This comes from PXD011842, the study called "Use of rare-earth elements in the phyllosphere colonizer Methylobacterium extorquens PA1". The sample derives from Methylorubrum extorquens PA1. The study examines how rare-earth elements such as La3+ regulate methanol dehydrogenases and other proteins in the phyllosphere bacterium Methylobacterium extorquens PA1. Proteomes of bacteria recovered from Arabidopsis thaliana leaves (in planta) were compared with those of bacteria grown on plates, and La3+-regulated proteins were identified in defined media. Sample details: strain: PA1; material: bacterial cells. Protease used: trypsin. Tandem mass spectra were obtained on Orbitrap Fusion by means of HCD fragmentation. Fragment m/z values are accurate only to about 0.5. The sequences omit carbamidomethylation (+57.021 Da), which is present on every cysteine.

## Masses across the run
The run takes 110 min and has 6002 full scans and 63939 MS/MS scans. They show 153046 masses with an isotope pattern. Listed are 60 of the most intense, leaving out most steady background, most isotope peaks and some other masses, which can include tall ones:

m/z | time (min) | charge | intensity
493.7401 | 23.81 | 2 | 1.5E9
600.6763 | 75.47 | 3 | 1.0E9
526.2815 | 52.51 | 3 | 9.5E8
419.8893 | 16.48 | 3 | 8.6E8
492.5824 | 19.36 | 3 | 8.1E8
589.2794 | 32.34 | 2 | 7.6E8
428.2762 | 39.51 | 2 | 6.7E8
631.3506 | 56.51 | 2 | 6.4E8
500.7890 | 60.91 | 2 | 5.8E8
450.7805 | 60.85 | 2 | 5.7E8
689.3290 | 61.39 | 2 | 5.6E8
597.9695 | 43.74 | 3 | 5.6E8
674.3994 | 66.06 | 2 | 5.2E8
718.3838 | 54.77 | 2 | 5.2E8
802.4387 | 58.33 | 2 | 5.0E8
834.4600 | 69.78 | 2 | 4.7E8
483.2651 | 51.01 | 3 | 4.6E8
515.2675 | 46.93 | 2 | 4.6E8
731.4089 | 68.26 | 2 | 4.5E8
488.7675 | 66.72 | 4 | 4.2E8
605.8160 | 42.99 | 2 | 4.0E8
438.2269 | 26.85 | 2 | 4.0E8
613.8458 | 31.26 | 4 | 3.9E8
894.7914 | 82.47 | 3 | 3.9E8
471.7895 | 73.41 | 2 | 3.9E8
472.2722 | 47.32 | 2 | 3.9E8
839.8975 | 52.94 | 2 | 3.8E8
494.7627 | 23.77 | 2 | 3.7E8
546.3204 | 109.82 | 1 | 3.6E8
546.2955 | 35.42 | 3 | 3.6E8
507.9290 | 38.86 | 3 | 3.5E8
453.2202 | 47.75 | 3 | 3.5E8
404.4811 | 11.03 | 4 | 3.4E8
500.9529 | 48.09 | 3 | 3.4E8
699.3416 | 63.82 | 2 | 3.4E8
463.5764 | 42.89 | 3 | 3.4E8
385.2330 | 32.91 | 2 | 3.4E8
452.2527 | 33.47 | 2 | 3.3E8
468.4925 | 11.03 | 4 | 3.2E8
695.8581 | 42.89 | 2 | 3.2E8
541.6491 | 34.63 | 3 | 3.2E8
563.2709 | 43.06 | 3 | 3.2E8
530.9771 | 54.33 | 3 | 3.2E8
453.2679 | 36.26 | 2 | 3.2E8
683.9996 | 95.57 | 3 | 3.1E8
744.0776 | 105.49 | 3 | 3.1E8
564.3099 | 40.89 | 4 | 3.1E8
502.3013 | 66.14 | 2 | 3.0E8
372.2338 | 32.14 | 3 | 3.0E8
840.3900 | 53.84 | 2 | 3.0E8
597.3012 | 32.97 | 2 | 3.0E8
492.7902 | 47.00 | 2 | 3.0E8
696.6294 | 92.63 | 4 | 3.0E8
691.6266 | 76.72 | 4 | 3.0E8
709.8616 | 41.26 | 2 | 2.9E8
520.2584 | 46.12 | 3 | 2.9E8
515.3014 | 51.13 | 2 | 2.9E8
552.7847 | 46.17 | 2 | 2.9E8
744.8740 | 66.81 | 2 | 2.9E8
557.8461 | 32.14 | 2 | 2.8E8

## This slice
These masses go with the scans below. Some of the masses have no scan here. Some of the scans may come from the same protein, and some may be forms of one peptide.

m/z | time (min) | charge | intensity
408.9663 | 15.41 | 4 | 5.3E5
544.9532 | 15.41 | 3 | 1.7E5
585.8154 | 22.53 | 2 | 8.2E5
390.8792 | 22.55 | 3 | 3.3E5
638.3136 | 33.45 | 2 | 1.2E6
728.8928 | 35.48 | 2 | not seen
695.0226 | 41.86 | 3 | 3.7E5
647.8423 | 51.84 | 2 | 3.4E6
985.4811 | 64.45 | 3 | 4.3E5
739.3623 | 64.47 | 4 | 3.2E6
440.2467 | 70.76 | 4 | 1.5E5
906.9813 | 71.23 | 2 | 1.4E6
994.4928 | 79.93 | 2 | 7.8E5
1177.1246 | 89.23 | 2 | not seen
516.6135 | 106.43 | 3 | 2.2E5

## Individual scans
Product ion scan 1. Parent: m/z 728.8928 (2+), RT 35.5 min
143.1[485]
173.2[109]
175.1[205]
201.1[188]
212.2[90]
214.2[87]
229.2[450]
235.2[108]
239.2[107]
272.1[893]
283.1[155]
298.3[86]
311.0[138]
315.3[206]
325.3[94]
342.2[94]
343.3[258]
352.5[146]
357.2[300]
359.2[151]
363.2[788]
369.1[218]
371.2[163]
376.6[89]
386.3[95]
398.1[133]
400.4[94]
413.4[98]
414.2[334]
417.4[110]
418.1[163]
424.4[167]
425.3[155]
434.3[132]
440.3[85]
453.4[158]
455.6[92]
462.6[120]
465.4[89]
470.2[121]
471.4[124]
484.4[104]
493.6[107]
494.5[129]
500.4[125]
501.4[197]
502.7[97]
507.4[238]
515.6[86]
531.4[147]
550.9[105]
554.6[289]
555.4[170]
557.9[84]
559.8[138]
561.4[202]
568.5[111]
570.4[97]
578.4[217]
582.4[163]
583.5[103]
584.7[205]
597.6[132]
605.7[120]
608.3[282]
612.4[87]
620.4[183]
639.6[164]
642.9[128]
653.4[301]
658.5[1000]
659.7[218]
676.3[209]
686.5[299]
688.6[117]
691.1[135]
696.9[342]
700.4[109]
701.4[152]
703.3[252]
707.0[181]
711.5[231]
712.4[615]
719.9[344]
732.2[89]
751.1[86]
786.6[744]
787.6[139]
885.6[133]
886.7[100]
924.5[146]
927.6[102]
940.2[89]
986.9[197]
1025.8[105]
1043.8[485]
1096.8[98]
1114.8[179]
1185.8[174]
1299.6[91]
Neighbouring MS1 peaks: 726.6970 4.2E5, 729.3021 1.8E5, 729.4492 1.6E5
Peak annotations: 175.1 is y1; 363.2 is y3; 561.4 is y5; 658.5 is y6; 786.6 is y7; 885.6 is y8; 1043.8 is y10; 1114.8 is y11; 557.9 is y11^2; 1185.8 is y12; 143.1 is b2; 272.1 is b3; 343.3 is b4; 414.2 is b5; 471.4 is b6; 325.3 is b4-18; 453.4 is b6-18; 653.4 is b8-18; 315.3 is a4; 386.3 is a5; 719.9 is p-18^2; 659.7 is y6+i; 787.6 is y7+i
Sequence: AAEAAGTVQPVVSTR
Conf.: confident

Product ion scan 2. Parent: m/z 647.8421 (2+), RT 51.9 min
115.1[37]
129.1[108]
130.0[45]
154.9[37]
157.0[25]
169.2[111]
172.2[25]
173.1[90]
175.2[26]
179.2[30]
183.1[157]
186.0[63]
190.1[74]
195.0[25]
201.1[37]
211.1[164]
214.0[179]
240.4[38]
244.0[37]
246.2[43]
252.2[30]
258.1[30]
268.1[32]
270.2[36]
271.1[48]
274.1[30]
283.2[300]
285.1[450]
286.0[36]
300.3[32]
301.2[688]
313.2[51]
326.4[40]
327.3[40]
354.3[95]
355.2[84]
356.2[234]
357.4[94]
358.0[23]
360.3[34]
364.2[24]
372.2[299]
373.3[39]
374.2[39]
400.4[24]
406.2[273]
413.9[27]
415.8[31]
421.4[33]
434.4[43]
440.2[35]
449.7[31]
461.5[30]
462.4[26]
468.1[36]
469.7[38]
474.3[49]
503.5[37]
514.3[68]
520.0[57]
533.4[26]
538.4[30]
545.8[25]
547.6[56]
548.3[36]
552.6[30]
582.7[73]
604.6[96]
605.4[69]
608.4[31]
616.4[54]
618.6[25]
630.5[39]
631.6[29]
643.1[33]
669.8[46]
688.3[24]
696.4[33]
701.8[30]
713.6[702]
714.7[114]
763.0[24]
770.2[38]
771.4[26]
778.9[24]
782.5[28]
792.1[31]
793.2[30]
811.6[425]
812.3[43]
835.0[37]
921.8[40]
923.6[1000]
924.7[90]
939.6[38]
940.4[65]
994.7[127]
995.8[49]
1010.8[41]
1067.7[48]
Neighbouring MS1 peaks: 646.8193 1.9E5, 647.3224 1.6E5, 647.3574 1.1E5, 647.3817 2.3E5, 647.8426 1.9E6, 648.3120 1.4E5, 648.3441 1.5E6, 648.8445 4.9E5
Peak annotations: 175.2 is y1; 246.2 is y2; 503.5 is y4; 616.4 is y5; 713.6 is y6; 923.6 is y8; 994.7 is y9; 173.1 is b2; 301.2 is b3; 372.2 is b4; 283.2 is b3-18; 354.3 is b4-18; 373.3 is b4+i; 714.7 is y6+i; 924.7 is y8+i; 995.8 is y9+i
Sequence: DGQAPLPLEQAR
Conf.: confident

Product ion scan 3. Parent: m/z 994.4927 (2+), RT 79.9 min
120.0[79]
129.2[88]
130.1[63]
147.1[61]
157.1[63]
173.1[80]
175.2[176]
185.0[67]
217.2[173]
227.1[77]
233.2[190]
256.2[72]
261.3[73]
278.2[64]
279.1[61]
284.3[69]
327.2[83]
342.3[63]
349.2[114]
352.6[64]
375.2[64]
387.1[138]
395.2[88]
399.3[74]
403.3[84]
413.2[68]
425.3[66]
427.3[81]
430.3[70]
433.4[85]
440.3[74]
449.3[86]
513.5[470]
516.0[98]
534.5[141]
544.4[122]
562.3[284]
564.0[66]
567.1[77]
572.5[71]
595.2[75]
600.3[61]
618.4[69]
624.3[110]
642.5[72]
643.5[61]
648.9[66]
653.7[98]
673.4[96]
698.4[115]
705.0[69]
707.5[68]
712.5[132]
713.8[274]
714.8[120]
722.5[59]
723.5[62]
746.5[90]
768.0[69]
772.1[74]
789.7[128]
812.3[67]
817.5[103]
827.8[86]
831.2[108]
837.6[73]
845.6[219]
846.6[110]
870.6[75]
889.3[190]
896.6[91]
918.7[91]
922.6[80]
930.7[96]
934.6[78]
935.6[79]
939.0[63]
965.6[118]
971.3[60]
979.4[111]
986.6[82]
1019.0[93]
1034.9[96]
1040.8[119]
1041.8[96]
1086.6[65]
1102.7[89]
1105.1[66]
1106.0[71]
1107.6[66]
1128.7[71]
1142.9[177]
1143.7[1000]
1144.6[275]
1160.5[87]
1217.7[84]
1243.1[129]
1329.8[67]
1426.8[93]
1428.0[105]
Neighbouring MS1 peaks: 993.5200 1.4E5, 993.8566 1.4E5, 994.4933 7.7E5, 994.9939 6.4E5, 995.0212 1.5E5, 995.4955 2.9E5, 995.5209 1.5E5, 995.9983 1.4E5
Peak annotations: 175.2 is y1; 513.5 is y4; 642.5 is y5; 789.7 is y6; 918.7 is y7; 1143.7 is y9; 572.5 is y9^2; 1426.8 is y12; 261.3 is b2; 433.4 is b4; 562.3 is b5; 746.5 is b7; 845.6 is b8; 399.3 is y3-17; 544.4 is b5-18; 233.2 is a2; 534.5 is a5; 846.6 is b8+i; 1144.6 is y9+i
Sequence: FLGDEPSVPQEFEPQLR
Conf.: confident

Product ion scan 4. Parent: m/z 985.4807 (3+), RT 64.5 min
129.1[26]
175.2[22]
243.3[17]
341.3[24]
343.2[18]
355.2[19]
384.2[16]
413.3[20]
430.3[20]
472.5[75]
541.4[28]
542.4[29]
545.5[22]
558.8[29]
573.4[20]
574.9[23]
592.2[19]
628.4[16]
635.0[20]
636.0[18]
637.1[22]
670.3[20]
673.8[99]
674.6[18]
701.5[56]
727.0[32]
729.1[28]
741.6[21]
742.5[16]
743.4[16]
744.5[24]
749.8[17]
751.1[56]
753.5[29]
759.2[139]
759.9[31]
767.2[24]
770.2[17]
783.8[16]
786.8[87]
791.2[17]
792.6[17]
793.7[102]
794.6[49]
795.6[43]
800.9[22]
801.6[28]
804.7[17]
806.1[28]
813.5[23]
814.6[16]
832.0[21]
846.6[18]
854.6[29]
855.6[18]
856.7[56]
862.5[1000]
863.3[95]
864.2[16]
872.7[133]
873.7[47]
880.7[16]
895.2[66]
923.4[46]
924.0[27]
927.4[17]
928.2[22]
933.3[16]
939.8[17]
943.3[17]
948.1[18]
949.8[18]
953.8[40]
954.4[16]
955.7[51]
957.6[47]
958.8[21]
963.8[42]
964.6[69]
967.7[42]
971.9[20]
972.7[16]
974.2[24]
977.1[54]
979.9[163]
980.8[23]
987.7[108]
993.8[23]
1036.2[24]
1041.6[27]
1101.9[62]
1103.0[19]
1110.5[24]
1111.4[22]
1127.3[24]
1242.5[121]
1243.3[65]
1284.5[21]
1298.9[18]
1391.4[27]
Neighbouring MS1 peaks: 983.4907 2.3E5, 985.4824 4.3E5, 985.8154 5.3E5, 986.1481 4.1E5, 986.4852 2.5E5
Peak annotations: 175.2 is y1; 472.5 is y4; 987.7 is y18^2; 1036.2 is y19^2; 786.8 is y21^3; 862.5 is y23^3; 753.5 is b7; 1110.5 is b10; 1242.5 is b23^2; 341.3 is y3-18; 979.9 is p-18^3
Sequence: ASPDPERMPEGAQFIARPCAGEDILAR
Conf.: fairly confident

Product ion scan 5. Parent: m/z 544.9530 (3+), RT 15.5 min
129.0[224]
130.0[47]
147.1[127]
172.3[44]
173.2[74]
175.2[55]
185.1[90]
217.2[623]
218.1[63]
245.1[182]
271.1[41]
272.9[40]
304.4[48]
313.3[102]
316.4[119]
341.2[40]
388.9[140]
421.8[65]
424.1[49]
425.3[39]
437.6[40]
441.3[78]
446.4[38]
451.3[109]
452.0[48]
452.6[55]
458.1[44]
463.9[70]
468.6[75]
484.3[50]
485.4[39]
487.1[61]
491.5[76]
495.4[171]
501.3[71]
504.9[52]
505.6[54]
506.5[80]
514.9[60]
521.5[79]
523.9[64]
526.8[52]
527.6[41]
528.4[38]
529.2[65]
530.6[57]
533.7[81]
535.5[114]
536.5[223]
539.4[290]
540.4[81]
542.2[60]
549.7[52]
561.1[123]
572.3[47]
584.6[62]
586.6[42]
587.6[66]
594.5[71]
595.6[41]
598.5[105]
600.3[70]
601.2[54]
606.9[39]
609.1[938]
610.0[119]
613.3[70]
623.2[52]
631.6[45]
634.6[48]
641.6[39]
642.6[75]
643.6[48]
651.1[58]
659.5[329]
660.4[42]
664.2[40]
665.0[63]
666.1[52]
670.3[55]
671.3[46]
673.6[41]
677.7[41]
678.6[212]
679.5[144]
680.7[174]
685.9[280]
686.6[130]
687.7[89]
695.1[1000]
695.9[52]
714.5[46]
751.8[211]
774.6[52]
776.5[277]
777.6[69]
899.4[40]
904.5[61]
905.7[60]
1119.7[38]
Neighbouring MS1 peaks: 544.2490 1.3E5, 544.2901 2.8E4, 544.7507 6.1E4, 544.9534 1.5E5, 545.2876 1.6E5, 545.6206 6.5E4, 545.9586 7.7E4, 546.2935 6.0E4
Peak annotations: 147.1 is y1; 776.5 is y7; 388.9 is y7^2; 904.5 is y8; 1119.7 is y10; 609.1 is y11^2; 659.5 is y12^2; 695.1 is y13^2; 751.8 is y14^2; 245.1 is b2; 316.4 is b3; 217.2 is a2; 539.4 is p-18^3; 777.6 is y7+i
Sequence: MLATPSKKPSSPCTK
Conf.: confident

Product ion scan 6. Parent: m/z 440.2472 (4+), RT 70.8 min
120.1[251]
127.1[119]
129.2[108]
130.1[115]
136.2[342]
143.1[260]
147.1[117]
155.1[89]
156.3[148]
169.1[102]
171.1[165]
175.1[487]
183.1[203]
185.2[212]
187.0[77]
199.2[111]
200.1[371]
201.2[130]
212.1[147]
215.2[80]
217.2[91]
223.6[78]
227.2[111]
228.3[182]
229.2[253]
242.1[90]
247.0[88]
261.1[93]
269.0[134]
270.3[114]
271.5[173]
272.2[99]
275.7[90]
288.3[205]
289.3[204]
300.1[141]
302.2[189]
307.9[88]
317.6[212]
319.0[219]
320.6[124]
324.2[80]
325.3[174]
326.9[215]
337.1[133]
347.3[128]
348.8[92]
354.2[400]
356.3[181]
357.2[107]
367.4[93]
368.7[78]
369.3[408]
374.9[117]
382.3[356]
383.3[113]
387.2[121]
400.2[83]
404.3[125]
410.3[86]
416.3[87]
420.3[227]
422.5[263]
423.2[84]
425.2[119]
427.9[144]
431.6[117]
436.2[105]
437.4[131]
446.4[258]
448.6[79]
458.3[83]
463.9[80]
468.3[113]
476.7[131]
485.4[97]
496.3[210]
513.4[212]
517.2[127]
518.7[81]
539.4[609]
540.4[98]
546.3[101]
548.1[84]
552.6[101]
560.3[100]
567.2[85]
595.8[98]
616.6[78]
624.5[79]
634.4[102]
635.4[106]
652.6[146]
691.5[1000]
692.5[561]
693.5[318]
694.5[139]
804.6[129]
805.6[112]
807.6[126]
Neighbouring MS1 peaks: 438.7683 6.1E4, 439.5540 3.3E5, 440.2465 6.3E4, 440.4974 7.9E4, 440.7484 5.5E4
Peak annotations: 175.1 is y1; 369.3 is y3; 539.4 is y5; 229.2 is b2; 807.6 is b8; 404.3 is b8^2; 540.4 is y5+i
Sequence: VESHAVALLDALGIGHR
Conf.: confident

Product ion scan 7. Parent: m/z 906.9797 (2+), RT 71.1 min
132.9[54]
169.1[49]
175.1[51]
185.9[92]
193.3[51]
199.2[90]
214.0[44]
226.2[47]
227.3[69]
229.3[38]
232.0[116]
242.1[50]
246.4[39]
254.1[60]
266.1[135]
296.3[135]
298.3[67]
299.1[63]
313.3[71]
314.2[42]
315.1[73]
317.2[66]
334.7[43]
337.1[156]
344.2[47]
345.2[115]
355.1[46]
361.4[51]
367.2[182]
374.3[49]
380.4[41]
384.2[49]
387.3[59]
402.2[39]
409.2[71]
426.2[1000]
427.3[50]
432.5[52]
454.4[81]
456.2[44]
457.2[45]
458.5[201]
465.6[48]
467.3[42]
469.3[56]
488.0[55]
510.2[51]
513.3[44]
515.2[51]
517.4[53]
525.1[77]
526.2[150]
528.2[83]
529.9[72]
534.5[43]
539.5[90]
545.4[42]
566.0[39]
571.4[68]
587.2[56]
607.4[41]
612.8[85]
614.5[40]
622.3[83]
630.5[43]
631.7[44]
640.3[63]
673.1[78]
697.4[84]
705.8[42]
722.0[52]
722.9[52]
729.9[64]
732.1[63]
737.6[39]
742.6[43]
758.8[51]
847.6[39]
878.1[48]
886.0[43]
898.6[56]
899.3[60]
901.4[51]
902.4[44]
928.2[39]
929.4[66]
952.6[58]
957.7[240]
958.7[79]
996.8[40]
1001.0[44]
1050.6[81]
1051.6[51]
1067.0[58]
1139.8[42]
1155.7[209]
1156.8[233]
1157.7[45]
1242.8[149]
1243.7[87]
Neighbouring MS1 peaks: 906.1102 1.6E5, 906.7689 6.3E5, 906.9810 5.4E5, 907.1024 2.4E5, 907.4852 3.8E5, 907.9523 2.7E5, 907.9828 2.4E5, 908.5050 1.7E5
Peak annotations: 246.4 is y2; 957.7 is y9; 1155.7 is y11; 1242.8 is y12; 622.3 is y12^2; 227.3 is b2; 298.3 is b3; 458.5 is b4; 571.4 is b5; 229.3 is y2-17; 737.6 is b7-18; 199.2 is a2; 630.5 is a6; 958.7 is y9+i; 1243.7 is y12+i
Sequence: LIACLSPTPVGTDELAR
Conf.: confident

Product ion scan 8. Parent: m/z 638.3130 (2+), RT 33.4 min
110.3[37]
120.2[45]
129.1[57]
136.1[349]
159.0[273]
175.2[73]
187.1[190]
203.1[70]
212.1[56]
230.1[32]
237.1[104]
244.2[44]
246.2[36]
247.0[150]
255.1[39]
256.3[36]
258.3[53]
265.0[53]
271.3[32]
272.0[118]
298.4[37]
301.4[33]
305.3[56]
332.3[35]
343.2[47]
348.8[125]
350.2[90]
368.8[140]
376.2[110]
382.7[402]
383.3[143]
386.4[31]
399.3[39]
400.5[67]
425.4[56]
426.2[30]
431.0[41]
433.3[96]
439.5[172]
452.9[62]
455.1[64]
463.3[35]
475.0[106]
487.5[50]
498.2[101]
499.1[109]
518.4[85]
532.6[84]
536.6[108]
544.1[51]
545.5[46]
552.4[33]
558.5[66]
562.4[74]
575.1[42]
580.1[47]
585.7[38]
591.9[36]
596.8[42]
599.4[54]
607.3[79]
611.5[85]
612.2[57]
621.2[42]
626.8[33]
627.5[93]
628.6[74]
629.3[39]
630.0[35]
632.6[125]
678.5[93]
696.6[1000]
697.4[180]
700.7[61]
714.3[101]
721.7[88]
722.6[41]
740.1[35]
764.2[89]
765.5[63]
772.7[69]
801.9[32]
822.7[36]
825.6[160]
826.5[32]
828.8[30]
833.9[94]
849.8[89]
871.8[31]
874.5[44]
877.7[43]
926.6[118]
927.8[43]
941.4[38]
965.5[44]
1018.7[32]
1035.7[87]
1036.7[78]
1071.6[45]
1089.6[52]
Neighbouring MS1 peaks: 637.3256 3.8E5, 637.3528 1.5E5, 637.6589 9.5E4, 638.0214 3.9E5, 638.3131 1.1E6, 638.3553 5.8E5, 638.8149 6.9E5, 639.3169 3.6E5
Peak annotations: 175.2 is y1; 272.0 is y2; 498.2 is y4; 599.4 is y5; 696.6 is y6; 348.8 is y6^2; 825.6 is y7; 926.6 is y8; 1089.6 is y9; 187.1 is b2; 350.2 is b3; 383.3 is y3-18; 678.5 is y6-18; 1071.6 is y9-18; 332.3 is b3-18; 433.3 is b4-18; 562.4 is b5-18; 136.1 is Y immonium; 697.4 is y6+i; 826.5 is y7+i; 927.8 is y8+i
Sequence: SVYTEPTPEPR
Conf.: confident

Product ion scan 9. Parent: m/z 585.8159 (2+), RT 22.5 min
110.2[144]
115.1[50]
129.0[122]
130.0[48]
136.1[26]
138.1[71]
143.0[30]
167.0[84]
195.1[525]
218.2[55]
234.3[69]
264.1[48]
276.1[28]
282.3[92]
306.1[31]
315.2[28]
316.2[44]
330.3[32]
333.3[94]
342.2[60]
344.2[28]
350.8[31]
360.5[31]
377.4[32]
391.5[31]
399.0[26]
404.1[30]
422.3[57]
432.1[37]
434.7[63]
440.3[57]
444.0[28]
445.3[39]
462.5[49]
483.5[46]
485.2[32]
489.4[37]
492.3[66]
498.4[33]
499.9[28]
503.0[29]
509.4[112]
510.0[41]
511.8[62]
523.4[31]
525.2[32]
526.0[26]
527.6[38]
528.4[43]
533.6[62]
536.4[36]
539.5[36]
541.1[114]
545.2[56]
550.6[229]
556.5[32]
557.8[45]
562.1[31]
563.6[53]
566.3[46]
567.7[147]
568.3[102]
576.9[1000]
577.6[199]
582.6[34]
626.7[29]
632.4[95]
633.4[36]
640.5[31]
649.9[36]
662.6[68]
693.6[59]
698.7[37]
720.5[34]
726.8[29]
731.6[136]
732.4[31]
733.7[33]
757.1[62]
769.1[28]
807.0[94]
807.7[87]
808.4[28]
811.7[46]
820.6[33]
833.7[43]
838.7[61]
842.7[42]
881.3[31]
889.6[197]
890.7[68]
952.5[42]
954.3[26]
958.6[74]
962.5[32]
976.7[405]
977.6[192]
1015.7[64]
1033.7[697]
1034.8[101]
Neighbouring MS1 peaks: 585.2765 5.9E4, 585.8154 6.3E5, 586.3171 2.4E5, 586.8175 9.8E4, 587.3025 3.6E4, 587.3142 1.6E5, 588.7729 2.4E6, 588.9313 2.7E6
Peak annotations: 333.3 is y3; 632.4 is y6; 731.6 is y7; 889.6 is y9; 976.7 is y10; 1033.7 is y11; 195.1 is b2; 282.3 is b3; 440.3 is b5; 838.7 is b9; 958.6 is y10-18; 1015.7 is y11-18; 264.1 is b3-18; 422.3 is b5-18; 820.6 is b9-18; 576.9 is p-18^2; 633.4 is y6+i; 732.4 is y7+i; 890.7 is y9+i; 977.6 is y10+i; 1034.8 is y11+i
Sequence: HGSGTVSLVSRA
Conf.: confident

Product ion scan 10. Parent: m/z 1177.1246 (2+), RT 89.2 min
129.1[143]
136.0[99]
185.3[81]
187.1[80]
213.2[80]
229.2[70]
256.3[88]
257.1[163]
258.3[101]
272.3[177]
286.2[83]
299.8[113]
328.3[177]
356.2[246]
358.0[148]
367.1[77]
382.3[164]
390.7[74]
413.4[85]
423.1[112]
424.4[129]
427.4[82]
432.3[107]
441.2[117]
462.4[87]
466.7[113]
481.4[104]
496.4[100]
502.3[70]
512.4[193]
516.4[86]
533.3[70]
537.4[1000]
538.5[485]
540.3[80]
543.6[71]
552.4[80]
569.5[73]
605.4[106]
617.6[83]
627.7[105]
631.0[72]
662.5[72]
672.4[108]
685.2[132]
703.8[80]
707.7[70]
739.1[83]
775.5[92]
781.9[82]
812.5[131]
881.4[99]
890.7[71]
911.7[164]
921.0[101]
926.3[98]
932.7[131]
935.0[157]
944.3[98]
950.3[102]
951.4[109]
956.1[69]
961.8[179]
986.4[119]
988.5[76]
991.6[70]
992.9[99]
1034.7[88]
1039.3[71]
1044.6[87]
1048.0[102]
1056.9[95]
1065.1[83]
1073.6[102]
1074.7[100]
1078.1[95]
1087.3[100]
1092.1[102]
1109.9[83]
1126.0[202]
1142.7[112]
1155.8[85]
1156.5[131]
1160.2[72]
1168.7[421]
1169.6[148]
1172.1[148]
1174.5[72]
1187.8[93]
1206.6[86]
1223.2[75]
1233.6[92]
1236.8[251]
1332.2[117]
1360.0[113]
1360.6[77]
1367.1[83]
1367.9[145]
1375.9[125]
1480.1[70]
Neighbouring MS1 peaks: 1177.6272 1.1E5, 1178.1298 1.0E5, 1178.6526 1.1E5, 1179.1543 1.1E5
Peak annotations: none
Sequence: unknown

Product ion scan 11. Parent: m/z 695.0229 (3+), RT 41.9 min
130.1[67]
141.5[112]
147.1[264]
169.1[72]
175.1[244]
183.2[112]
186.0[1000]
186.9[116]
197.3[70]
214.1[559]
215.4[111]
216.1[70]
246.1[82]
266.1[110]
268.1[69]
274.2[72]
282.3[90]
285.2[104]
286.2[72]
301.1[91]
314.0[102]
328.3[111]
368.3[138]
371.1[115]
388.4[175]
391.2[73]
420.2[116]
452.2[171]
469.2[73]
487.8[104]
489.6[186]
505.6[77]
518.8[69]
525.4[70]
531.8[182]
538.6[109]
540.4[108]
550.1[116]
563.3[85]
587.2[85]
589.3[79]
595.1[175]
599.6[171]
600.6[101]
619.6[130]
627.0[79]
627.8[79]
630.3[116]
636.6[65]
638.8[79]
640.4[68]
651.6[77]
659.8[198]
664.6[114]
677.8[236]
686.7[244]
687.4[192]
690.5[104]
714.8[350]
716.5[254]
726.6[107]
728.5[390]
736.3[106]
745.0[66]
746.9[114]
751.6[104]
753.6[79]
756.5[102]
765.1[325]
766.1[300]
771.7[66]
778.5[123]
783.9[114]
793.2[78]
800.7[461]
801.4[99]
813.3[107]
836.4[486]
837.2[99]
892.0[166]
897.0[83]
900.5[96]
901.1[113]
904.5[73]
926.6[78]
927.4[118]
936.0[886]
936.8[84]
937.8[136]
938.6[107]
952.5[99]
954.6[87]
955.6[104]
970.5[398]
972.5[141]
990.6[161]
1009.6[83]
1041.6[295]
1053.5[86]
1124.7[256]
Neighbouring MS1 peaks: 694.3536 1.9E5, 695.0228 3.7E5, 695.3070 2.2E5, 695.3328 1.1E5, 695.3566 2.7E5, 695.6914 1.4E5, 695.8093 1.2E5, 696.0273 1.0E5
Peak annotations: 175.1 is y1; 246.1 is y2; 716.5 is y7; 954.6 is y9; 1053.5 is y10; 714.8 is y14^2; 765.1 is y15^2; 800.7 is y16^2; 836.4 is y17^2; 936.0 is y19^2; 214.1 is b2; 285.2 is b3; 328.3 is y3-17; 926.6 is y19-18^2; 268.1 is b3-17; 186.0 is a2
Sequence: NVAQAATGTSEVTHNISGVAR
Conf.: confident

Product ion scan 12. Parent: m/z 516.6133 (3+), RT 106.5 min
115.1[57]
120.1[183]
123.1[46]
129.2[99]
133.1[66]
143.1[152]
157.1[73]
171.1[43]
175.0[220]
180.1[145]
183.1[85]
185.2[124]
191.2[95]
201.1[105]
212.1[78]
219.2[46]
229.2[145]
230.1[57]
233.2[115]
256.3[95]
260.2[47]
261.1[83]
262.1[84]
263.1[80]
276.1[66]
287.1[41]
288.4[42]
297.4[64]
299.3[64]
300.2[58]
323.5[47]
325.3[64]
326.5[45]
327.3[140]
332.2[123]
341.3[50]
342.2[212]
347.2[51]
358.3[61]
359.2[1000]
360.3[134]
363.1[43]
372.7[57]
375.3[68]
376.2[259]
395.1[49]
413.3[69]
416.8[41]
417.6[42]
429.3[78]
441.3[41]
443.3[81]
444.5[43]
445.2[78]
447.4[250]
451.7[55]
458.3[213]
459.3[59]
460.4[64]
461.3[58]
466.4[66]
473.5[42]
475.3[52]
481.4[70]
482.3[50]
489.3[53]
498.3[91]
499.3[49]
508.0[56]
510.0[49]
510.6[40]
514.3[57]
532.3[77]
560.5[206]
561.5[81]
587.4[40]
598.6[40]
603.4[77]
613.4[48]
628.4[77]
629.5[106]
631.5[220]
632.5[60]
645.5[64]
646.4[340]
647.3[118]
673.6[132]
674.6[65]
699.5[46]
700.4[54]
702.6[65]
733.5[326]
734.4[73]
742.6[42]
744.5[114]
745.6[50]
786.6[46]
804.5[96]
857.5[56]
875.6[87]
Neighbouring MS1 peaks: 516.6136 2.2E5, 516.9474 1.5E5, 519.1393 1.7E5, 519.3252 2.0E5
Peak annotations: 175.0 is y1; 262.1 is y2; 359.2 is y3; 180.1 is y3^2; 458.3 is y4; 646.4 is y6; 733.5 is y7; 804.5 is y8; 875.6 is y9; 229.2 is b2; 376.2 is b3; 489.3 is b4; 560.5 is b5; 673.6 is b6; 744.5 is b7; 342.2 is y3-17; 498.3 is y5-17; 629.5 is y6-17; 201.1 is a2; 120.1 is F immonium; 360.3 is y3+i; 459.3 is y4+i; 561.5 is b5+i; 647.3 is y6+i; 674.6 is b6+i; 734.4 is y7+i; 745.6 is b7+i
Sequence: IDFLALAASMGVPSR
Conf.: confident

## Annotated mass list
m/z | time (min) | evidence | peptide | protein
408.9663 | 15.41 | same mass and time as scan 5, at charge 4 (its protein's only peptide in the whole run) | MLATPSKKPSSPCTK | DUF1289 domain-containing protein (A0A1S1P6N3) (rests on one peptide)
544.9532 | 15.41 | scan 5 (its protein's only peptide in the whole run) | MLATPSKKPSSPCTK | DUF1289 domain-containing protein (A0A1S1P6N3) (rests on one peptide)
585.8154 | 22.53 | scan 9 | HGSGTVSLVSRA | DNA protecting protein DprA (A0A2N9ANV0)
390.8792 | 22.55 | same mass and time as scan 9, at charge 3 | HGSGTVSLVSRA | DNA protecting protein DprA (A0A2N9ANV0)
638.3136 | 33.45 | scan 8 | SVYTEPTPEPR | Uncharacterized protein (A0A2N9ARH2)
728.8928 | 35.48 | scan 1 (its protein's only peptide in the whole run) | AAEAAGTVQPVVSTR | LuxR family transcriptional regulator (A0A1S1P6I7) (rests on one peptide)
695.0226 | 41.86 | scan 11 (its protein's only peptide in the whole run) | NVAQAATGTSEVTHNISGVAR | Cache domain-containing protein (A0AAX3WK51) (rests on one peptide)
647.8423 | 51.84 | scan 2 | DGQAPLPLEQAR | Phosphoglycolate phosphatase (A0A2N9AS69)
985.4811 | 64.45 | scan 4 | ASPDPERMPEGAQFIARPCAGEDILAR | Response regulator (A0A1S1P836)
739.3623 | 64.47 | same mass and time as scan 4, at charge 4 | ASPDPERMPEGAQFIARPCAGEDILAR | Response regulator (A0A1S1P836)
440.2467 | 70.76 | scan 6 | VESHAVALLDALGIGHR | Phosphoglycolate phosphatase (A0A2N9AS69)
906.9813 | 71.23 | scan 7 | LIACLSPTPVGTDELAR | DNA protecting protein DprA (A0A2N9ANV0)
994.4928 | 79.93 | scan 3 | FLGDEPSVPQEFEPQLR | Uncharacterized protein (A0A2N9ARH2)
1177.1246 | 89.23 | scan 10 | unknown | -
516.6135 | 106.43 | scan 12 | IDFLALAASMGVPSR | Decarboxylase, Thiamine pyrophosphate-requiring (A0A2N9ARM2)

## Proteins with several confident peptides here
- Scans 2 and 6: 2 peptides of Phosphoglycolate phosphatase (TK0001_3577, A0A2N9AS69, Methylorubrum extorquens). These scans cover residues 42-53 and 126-142 of its 240 residues.
- Scans 3 and 8: 2 peptides of Uncharacterized protein (TK0001_3307, A0A2N9ARH2, Methylorubrum extorquens). These scans cover residues 31-58 of its 96 residues.
- Scans 7 and 9: 2 peptides of DNA protecting protein DprA (TK0001_2407, A0A2N9ANV0, Methylorubrum extorquens). These scans cover residues 410-426 and 451-462 of its 462 residues.